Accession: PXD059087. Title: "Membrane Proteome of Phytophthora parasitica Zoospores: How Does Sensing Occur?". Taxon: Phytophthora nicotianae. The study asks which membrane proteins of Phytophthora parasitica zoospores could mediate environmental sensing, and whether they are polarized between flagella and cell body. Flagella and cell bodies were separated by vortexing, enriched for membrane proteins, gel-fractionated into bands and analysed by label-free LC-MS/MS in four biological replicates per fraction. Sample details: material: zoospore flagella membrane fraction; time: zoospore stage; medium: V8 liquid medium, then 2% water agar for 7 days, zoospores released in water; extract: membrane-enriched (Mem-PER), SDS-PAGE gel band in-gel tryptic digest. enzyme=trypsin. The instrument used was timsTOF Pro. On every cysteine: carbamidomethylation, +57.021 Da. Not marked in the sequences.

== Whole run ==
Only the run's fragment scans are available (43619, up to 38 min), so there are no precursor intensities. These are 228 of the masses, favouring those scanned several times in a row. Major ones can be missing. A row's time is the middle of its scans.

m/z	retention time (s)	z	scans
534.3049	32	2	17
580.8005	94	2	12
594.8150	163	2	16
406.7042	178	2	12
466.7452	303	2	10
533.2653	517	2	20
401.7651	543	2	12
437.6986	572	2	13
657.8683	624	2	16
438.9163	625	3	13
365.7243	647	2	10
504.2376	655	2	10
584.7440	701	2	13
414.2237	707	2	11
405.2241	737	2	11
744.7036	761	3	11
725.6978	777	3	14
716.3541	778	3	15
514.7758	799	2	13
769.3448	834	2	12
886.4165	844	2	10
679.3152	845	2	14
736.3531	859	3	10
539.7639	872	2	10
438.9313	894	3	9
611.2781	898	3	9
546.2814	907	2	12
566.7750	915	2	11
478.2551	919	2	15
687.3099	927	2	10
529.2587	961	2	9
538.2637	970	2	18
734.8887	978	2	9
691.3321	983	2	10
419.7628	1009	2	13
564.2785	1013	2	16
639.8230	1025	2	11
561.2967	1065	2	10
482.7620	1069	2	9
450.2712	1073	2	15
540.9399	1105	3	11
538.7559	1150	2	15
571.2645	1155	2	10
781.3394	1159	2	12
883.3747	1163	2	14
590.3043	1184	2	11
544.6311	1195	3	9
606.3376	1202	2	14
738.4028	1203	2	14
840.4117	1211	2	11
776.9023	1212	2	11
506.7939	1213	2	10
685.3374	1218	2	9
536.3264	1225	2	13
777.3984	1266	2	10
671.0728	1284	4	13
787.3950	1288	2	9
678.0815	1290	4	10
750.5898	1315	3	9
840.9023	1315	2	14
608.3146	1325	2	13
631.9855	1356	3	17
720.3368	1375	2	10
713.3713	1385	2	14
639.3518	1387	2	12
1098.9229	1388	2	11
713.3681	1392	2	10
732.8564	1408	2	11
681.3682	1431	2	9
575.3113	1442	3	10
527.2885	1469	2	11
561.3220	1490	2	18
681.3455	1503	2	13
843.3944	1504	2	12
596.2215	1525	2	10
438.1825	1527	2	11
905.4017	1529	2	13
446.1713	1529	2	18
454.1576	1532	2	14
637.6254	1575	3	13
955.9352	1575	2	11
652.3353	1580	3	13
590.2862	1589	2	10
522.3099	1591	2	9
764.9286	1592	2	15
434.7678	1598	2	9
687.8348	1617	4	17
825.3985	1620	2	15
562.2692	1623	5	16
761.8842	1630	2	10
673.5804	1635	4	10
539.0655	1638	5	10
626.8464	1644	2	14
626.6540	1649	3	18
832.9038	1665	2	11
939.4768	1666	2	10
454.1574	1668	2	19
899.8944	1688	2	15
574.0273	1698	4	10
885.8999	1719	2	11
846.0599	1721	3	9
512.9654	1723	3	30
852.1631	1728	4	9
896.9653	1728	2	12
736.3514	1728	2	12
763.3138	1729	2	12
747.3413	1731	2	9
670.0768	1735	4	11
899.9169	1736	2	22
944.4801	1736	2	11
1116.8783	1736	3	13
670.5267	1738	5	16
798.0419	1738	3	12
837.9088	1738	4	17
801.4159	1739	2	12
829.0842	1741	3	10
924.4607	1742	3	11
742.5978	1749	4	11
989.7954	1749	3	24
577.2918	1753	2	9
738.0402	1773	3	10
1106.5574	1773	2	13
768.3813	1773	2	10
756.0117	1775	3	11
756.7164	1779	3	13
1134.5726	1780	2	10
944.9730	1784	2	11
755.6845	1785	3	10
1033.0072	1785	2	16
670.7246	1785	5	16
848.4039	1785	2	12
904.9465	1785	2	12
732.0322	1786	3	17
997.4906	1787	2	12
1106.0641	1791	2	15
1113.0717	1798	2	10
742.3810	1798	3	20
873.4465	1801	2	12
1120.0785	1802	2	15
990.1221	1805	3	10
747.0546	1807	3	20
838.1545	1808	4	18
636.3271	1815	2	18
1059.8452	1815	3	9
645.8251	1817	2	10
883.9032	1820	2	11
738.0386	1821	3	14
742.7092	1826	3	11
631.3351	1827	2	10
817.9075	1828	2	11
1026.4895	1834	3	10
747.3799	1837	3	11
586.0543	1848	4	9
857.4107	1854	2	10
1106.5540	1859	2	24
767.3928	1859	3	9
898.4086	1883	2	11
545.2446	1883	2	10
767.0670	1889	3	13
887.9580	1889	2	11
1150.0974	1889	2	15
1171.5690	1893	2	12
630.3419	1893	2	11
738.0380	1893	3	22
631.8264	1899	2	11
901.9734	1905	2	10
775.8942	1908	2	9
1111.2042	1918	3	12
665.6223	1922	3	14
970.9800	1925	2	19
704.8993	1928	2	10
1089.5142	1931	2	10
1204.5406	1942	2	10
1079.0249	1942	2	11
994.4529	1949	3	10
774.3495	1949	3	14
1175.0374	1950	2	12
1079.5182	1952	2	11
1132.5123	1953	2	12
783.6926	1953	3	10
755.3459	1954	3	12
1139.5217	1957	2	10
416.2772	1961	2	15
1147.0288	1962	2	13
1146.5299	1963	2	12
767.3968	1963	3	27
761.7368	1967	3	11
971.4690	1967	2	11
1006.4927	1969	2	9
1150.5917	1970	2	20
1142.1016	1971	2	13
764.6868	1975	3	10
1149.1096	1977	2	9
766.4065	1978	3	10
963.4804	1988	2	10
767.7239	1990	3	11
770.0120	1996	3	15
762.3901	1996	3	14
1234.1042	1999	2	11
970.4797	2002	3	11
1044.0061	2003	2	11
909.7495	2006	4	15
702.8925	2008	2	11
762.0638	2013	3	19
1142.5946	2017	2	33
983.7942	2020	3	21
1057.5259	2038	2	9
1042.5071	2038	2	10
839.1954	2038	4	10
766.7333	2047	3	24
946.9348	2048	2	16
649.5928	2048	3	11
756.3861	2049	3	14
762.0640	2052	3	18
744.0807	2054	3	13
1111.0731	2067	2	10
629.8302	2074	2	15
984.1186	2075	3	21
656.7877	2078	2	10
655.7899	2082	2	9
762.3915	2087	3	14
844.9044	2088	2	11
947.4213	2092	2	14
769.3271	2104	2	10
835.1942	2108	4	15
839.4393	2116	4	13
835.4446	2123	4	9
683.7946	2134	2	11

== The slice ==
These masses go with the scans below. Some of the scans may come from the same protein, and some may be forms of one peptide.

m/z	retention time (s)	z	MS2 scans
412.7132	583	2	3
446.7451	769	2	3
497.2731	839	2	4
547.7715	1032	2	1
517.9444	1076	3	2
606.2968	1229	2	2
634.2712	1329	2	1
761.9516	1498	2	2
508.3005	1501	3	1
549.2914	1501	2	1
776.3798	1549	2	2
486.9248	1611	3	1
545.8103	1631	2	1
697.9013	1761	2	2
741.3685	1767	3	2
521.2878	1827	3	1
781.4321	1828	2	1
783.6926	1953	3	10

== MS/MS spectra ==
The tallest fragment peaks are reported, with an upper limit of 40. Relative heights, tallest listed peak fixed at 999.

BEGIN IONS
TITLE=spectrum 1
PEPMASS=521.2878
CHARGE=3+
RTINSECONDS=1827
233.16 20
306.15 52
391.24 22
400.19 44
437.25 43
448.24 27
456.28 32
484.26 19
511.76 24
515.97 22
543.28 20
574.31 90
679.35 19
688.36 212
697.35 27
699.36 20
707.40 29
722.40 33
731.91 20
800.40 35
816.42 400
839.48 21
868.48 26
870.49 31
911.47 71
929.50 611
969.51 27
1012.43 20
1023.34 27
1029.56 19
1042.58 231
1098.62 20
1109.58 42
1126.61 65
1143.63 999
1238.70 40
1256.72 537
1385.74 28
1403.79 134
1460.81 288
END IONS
Proposed sequence: TGFITILQNHYVR, 99%
Protein: Isoamyl acetate-hydrolyzing esterase 1 (AM587_10002105, A0A0W8DC14)
Labelled peaks: b3 306.15, y6-NH3^2+ 400.19, y3 437.25, y4 574.31, y5 688.36, y12-NH3^2+ 722.40, y6 816.42, y7 929.50, y8 1042.58, y9-NH3 1126.61, y9 1143.63, y10-H2O 1238.70, y10 1256.72, y11 1403.79, y12 1460.81

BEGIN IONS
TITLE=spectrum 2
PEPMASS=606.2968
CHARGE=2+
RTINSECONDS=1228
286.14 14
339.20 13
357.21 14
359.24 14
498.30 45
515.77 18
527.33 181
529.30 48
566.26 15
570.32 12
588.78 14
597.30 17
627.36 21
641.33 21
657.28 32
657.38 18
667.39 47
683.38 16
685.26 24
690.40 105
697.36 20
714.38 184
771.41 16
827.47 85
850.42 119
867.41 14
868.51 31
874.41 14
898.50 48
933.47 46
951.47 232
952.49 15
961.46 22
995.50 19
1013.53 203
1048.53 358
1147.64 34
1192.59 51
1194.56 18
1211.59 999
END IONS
Proposed sequence: YPTCYPAALR, 99%
Protein: Uncharacterized protein (AM587_10009344, W2NBK9)
Labelled peaks: y3 359.24, y9-H2O^2+ 515.77, y5 527.33, parent-H2O^2+ 597.30, b5 685.26, y6 690.40, y7 850.42, y8-H2O 933.47, y8 951.47, y9 1048.53, parent 1211.59
Likely interfering peptide: VVDALGQPIDGK (2+, m/z 606.33): b5 498.30, y5 529.30, b7 683.38, y7 714.38, y9 898.50, y10 1013.53

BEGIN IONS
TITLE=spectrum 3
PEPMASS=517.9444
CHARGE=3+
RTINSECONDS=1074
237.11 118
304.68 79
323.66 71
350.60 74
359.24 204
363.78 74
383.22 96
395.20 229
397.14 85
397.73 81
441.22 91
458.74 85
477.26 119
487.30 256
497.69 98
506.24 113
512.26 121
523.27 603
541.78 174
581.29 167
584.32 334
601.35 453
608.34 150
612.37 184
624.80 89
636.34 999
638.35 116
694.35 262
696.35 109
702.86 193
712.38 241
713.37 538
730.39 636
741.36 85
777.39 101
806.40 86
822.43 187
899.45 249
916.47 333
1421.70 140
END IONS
Proposed sequence: IQHSGLWENQALR, 99%
Protein: Glutamate/phenylalanine/leucine/valine/L-tryptophan dehydrogenase C-terminal domain-containing protein (L916_12665, W2ILT5)
Labelled peaks: y3 359.24, y7^2+ 458.74, y4 487.30, b5-NH3 506.24, parent-NH3^3+ 512.26, b5 523.27, y5-NH3 584.32, y5 601.35, b6 636.34, y6-H2O 712.38, y6-NH3 713.37, y6 730.39, b7 822.43, y7-NH3 899.45, y7 916.47, y12-NH3 1421.70

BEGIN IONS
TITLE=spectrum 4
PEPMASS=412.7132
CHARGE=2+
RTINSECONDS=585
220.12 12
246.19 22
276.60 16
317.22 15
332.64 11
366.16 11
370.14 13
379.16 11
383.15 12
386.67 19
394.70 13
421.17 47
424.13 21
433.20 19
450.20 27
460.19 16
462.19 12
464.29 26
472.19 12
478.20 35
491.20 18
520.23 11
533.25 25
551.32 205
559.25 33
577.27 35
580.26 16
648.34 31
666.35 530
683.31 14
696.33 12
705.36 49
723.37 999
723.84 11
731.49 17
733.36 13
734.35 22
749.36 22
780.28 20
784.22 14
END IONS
Proposed sequence: TGDSFAVK, 99%
Protein: Uncharacterized protein (AM587_10009344, W2NBK9)
Labelled peaks: y2 246.19, y3 317.22, internal DSFA 421.17, y4 464.29, y5 551.32, y6-H2O 648.34, y6 666.35, y7-H2O 705.36, y7 723.37

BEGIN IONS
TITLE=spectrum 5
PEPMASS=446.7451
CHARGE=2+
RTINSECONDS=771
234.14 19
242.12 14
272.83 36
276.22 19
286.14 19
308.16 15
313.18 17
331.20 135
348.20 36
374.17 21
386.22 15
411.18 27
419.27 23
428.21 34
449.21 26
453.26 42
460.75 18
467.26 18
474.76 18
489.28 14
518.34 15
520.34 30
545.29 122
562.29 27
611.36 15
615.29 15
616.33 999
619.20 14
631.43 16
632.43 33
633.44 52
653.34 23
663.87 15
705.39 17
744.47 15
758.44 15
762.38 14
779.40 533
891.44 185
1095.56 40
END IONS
Proposed sequence: LYAVDPSK, 99%
Protein: Uncharacterized protein (AM587_10009344, W2NBK9)
Labelled peaks: y2 234.14, y3-H2O 313.18, y3 331.20, b3 348.20, y4-H2O 428.21, internal YAVD 449.21, y5 545.29, b5 562.29, y6 616.33, y7-NH3 762.38, y7 779.40

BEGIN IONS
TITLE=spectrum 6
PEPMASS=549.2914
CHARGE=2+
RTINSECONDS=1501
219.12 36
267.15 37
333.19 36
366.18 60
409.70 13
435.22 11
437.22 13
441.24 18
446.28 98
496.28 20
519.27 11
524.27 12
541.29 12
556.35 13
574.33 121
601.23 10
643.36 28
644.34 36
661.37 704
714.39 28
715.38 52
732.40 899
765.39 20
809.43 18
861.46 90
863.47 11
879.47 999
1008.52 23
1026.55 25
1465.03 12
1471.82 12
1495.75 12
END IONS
Proposed sequence: AFFASQLASR, 99%
Protein: Glutamate/phenylalanine/leucine/valine/L-tryptophan dehydrogenase C-terminal domain-containing protein (L916_12665, W2ILT5)
Labelled peaks: y3 333.19, b3 366.18, b4 437.22, y4 446.28, y5 574.33, y6-H2O 643.36, y6-NH3 644.34, y6 661.37, y7-H2O 714.39, y7-NH3 715.38, y7 732.40, b7 765.39, y8-H2O 861.46, y8 879.47, y9-H2O 1008.52, y9 1026.55

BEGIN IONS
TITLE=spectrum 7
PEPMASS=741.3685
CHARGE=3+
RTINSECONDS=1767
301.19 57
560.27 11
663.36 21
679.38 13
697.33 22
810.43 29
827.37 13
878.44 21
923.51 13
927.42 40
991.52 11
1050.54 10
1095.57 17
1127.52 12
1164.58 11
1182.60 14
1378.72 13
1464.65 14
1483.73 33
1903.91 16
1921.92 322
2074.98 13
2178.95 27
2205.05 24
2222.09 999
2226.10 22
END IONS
Proposed sequence: RPVFYFIGDSITEHGSDPGK, 90%
Protein: Isoamyl acetate-hydrolyzing esterase 1 (AM587_10002105, A0A0W8DC14)
Labelled peaks: y3 301.19, y6 560.27, b5 663.36, y7 697.33, b6 810.43, b7 923.51, y9 927.42, b9 1095.57, b10-H2O 1164.58, b10 1182.60, b12-H2O 1378.72, b17-H2O 1903.91, b17 1921.92, parent 2222.09

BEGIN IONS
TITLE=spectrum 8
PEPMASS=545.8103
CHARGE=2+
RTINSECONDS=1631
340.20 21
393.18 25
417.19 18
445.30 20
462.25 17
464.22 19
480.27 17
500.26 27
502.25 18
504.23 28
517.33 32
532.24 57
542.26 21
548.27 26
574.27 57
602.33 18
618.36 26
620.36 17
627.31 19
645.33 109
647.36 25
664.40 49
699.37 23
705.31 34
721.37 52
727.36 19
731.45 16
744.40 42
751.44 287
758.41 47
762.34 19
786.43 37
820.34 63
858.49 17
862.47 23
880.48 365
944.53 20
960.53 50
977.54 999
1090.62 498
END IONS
Proposed sequence: LPESFAIVSK, 99%
Protein: Glutamate/phenylalanine/leucine/valine/L-tryptophan dehydrogenase C-terminal domain-containing protein (L916_12665, W2ILT5)
Labelled peaks: y9-H2O^2+ 480.27, y5 517.33, internal PESFA 532.24, b6-H2O 627.31, b6 645.33, y6 664.40, y7 751.44, b7 758.41, y8-H2O 862.47, y8 880.48, b9 944.53, y9 977.54, parent 1090.62

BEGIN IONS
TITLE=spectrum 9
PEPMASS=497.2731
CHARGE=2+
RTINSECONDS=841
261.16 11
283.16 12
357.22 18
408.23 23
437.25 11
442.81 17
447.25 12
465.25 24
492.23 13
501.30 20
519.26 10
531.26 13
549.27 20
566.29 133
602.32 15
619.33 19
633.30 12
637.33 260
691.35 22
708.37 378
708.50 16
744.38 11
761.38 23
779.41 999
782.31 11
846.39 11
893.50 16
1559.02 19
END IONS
Proposed sequence: TLAAATGFNK, 99%
Protein: Uncharacterized protein (AM587_10009344, W2NBK9)
Labelled peaks: y2 261.16, b4 357.22, y3 408.23, y4 465.25, y5-NH3 549.27, y5 566.29, y6-H2O 619.33, y6 637.33, y7 708.37, y8 779.41

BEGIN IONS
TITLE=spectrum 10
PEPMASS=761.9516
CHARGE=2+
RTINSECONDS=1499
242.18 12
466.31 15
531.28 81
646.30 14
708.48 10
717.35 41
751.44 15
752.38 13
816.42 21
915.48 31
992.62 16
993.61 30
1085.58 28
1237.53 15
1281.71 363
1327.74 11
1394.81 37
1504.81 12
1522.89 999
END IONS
Proposed sequence: KIPVGLVVADPDTAK, 99%
Protein: Uncharacterized protein (AM587_10009344, W2NBK9)
Labelled peaks: internal PVGLV 466.31, y5 531.28, y6 646.30, y7 717.35, y8 816.42, y9 915.48, b10 992.62, y11 1085.58, y13 1281.71, y14 1394.81, parent 1522.89

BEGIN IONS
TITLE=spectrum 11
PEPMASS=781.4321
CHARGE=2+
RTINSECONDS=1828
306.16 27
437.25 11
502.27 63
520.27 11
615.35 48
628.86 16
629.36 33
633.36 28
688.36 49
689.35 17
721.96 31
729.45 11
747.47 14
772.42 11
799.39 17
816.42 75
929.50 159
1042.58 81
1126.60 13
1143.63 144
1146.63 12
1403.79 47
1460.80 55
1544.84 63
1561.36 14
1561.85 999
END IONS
Same neutral mass as scan 1, at another charge and at about the same time. Shared peaks include scan 1's y3, y5, y6, y7, y8, y9, y11 and y12.
Proposed sequence: TGFITILQNHYVR, 99%
Protein: Isoamyl acetate-hydrolyzing esterase 1 (AM587_10002105, A0A0W8DC14)
Labelled peaks: y3 437.25, b5-H2O 502.27, b5 520.27, b6-H2O 615.35, y10^2+ 628.86, b6 633.36, y5 688.36, parent-H2O^2+ 772.42, y6-NH3 799.39, y6 816.42, y7 929.50, y8 1042.58, y9-NH3 1126.60, y9 1143.63, y11 1403.79, y12 1460.80, parent 1561.85

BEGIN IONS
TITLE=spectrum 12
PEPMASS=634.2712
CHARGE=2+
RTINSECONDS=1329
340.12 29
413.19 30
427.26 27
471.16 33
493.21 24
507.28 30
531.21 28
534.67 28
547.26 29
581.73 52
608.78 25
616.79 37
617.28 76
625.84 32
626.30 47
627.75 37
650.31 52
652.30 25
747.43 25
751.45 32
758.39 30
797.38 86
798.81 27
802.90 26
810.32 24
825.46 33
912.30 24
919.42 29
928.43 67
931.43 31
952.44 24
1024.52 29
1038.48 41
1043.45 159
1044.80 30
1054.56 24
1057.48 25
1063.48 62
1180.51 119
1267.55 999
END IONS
Proposed sequence: SHDMFMCALR, 99%
Protein: Uncharacterized protein (AM587_10009344, W2NBK9)
Labelled peaks: b3 340.12, b4 471.16, y5 650.31, y6 797.38, y7 928.43, y8 1043.45, y9 1180.51, parent 1267.55

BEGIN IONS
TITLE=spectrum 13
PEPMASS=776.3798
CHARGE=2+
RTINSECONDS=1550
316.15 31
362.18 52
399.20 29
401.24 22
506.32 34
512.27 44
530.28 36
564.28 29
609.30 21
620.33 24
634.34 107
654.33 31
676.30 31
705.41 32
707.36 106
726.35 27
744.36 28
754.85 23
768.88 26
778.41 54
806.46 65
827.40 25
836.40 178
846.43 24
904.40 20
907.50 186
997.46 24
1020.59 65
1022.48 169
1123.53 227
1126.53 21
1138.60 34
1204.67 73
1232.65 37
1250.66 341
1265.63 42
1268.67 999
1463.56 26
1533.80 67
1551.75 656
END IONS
Proposed sequence: LSDITWESDTVASK, 90%
Protein: Uncharacterized protein (AM587_10009344, W2NBK9)
Labelled peaks: b3 316.15, b5-H2O 512.27, b5 530.28, y6 620.33, y7 707.36, b7-H2O 827.40, y8 836.40, y9 1022.48, y10 1123.53

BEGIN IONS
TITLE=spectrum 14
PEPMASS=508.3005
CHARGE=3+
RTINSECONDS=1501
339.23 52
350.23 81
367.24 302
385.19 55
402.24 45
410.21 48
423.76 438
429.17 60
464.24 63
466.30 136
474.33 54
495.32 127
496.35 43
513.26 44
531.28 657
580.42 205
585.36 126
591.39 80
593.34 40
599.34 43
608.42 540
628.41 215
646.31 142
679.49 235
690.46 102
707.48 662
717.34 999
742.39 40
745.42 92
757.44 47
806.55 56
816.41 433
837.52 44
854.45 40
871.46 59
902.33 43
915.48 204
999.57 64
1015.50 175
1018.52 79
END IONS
The same neutral mass as scan 10, at another charge and at about the same time. Shared peaks include scan 10's y5, y6, y7, y8 and y9.
Proposed sequence: KIPVGLVVADPDTAK, 99%
Protein: Uncharacterized protein (AM587_10009344, W2NBK9)
Labelled peaks: b3 339.23, internal IPVG 367.24, internal PVGLV 466.30, b5 495.32, y5-H2O 513.26, y5 531.28, a6 580.42, b6-NH3 591.39, b6 608.42, y6 646.31, a7 679.49, b7-NH3 690.46, b7 707.48, y7 717.34, b8 806.55, y8 816.41, y9 915.48

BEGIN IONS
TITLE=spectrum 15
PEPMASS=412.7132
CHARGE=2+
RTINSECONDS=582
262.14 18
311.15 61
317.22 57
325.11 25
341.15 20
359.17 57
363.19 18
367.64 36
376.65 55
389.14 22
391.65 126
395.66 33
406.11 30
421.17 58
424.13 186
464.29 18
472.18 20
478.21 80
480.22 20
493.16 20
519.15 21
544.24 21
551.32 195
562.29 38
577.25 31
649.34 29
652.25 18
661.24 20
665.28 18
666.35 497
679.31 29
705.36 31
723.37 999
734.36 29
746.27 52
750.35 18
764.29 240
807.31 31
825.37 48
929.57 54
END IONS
Same precursor as scan 4 and at about the same time. Recurring here: that scan's y3, y4, y5, y6 and y7.
Proposed sequence: TGDSFAVK, 99%
Protein: Uncharacterized protein (AM587_10009344, W2NBK9)
Labelled peaks: y3 317.22, internal DSFA 421.17, y4 464.29, y5 551.32, y6 666.35, y7-H2O 705.36, y7 723.37

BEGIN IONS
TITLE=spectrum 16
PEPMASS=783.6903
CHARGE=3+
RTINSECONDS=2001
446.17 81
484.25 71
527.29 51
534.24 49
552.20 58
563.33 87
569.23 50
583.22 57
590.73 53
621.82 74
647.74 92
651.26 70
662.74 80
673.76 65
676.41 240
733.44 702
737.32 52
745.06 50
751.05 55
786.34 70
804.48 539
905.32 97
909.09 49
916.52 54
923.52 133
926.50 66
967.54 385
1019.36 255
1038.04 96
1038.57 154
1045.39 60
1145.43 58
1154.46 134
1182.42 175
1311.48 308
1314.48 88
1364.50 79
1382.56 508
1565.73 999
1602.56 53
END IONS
Proposed sequence: no confident match

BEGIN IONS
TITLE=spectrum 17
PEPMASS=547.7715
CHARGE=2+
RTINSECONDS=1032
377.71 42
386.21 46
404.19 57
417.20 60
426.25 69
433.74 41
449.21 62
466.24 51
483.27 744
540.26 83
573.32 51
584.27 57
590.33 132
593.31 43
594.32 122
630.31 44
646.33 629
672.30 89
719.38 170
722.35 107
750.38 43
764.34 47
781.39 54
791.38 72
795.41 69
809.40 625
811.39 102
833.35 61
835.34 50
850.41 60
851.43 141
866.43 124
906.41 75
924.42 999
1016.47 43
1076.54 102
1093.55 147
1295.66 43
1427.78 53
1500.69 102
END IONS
Proposed sequence: GIDYYPRPN, 99%
Protein: Uncharacterized protein (AM587_10009344, W2NBK9)
Labelled peaks: y3 386.21, b4 449.21, y4-NH3 466.24, y4 483.27, y5 646.33, y6 809.40, y7-H2O 906.41, y7 924.42

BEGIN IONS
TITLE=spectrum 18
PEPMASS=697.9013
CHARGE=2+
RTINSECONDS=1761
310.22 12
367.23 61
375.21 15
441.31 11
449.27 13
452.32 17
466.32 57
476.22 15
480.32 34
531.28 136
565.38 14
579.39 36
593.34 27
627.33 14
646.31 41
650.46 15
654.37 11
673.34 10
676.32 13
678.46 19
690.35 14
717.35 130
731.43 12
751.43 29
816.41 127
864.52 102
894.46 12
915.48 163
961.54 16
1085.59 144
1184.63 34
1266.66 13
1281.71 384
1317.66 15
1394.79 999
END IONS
Compared with scan 14, the neutral mass is about 128.09 Da lighter. Shared peaks include scan 14's y5, y6, y7, y8 and y9. Moved by the same mass: scan 14's b5 to 367.23 (b4 here), b6 to 480.32 (b5 here), b7 to 579.39 (b6 here), b8 to 678.46 (b7 here).
Proposed sequence: IPVGLVVADPDTAK, 99%
Protein: Uncharacterized protein (AM587_10009344, W2NBK9)
Labelled peaks: b3 310.22, b4 367.23, a5 452.32, b5 480.32, y5 531.28, b6 579.39, y6 646.31, a7 650.46, b7 678.46, y7 717.35, y8 816.41, b9 864.52, y9 915.48, y11 1085.59, y12 1184.63, y13 1281.71, parent 1394.79

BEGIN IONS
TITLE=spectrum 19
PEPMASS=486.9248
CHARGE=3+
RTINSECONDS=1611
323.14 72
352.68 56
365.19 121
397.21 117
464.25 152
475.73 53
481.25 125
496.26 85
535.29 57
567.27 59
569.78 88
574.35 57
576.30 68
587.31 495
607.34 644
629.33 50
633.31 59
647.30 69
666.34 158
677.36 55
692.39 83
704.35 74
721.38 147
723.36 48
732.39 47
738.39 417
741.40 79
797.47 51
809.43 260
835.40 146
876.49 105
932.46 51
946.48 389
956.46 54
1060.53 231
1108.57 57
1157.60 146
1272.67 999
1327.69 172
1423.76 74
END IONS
Proposed sequence: WVLNHAMPIYSK, 99%
Protein: Isoamyl acetate-hydrolyzing esterase 1 (AM587_10002105, A0A0W8DC14)
Labelled peaks: internal NHA 323.14, b6-NH3^2+ 352.68, internal LNH 365.19, y3 397.21, parent-NH3^3+ 481.25, b4-NH3 496.26, y10^2+ 587.31, y5 607.34, b5-NH3 633.31, b6-NH3 704.35, b6 721.38, y6 738.39, y7 809.43, b7-NH3 835.40, b8-NH3 932.46, y8 946.48, y9 1060.53, y11 1272.67

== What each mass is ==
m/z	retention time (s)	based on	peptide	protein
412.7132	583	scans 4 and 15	TGDSFAVK	Uncharacterized protein (W2NBK9)
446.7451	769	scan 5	LYAVDPSK	Uncharacterized protein (W2NBK9)
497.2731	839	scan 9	TLAAATGFNK	Uncharacterized protein (W2NBK9)
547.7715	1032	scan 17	GIDYYPRPN	Uncharacterized protein (W2NBK9)
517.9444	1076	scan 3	IQHSGLWENQALR	Glutamate/phenylalanine/leucine/valine/L-tryptophan dehydrogenase C-terminal domain-containing protein (W2ILT5)
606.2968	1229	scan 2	YPTCYPAALR	Uncharacterized protein (W2NBK9)
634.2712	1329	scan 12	SHDMFMCALR	Uncharacterized protein (W2NBK9)
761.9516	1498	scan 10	KIPVGLVVADPDTAK	Uncharacterized protein (W2NBK9)
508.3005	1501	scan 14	KIPVGLVVADPDTAK	Uncharacterized protein (W2NBK9)
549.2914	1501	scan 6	AFFASQLASR	Glutamate/phenylalanine/leucine/valine/L-tryptophan dehydrogenase C-terminal domain-containing protein (W2ILT5)
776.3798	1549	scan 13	LSDITWESDTVASK	Uncharacterized protein (W2NBK9)
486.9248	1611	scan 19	WVLNHAMPIYSK	Isoamyl acetate-hydrolyzing esterase 1 (A0A0W8DC14)
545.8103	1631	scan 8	LPESFAIVSK	Glutamate/phenylalanine/leucine/valine/L-tryptophan dehydrogenase C-terminal domain-containing protein (W2ILT5)
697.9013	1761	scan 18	IPVGLVVADPDTAK	Uncharacterized protein (W2NBK9)
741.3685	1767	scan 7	RPVFYFIGDSITEHGSDPGK	Isoamyl acetate-hydrolyzing esterase 1 (A0A0W8DC14)
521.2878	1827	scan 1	TGFITILQNHYVR	Isoamyl acetate-hydrolyzing esterase 1 (A0A0W8DC14)
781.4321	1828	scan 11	TGFITILQNHYVR	Isoamyl acetate-hydrolyzing esterase 1 (A0A0W8DC14)
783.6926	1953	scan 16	unassigned	-

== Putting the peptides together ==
- Scans 1, 7, 11 and 19: 3 peptides of Isoamyl acetate-hydrolyzing esterase 1 (AM587_10002105, A0A0W8DC14). These scans cover residues 45-77 and 93-104 of its 282 residues.
- Scans 2, 4, 5, 9, 10, 12, 13, 14, 15, 17 and 18: 9 peptides of Uncharacterized protein (AM587_10009344, W2NBK9). These scans cover residues 38-54, 91-108, 132-141, 200-214, 253-262 and 407-420 of its 504 residues.
- Scans 3, 6 and 8: 3 peptides of Glutamate/phenylalanine/leucine/valine/L-tryptophan dehydrogenase C-terminal domain-containing protein (L916_12665, W2ILT5). These scans cover residues 383-392, 953-965 and 997-1006 of its 1032 residues.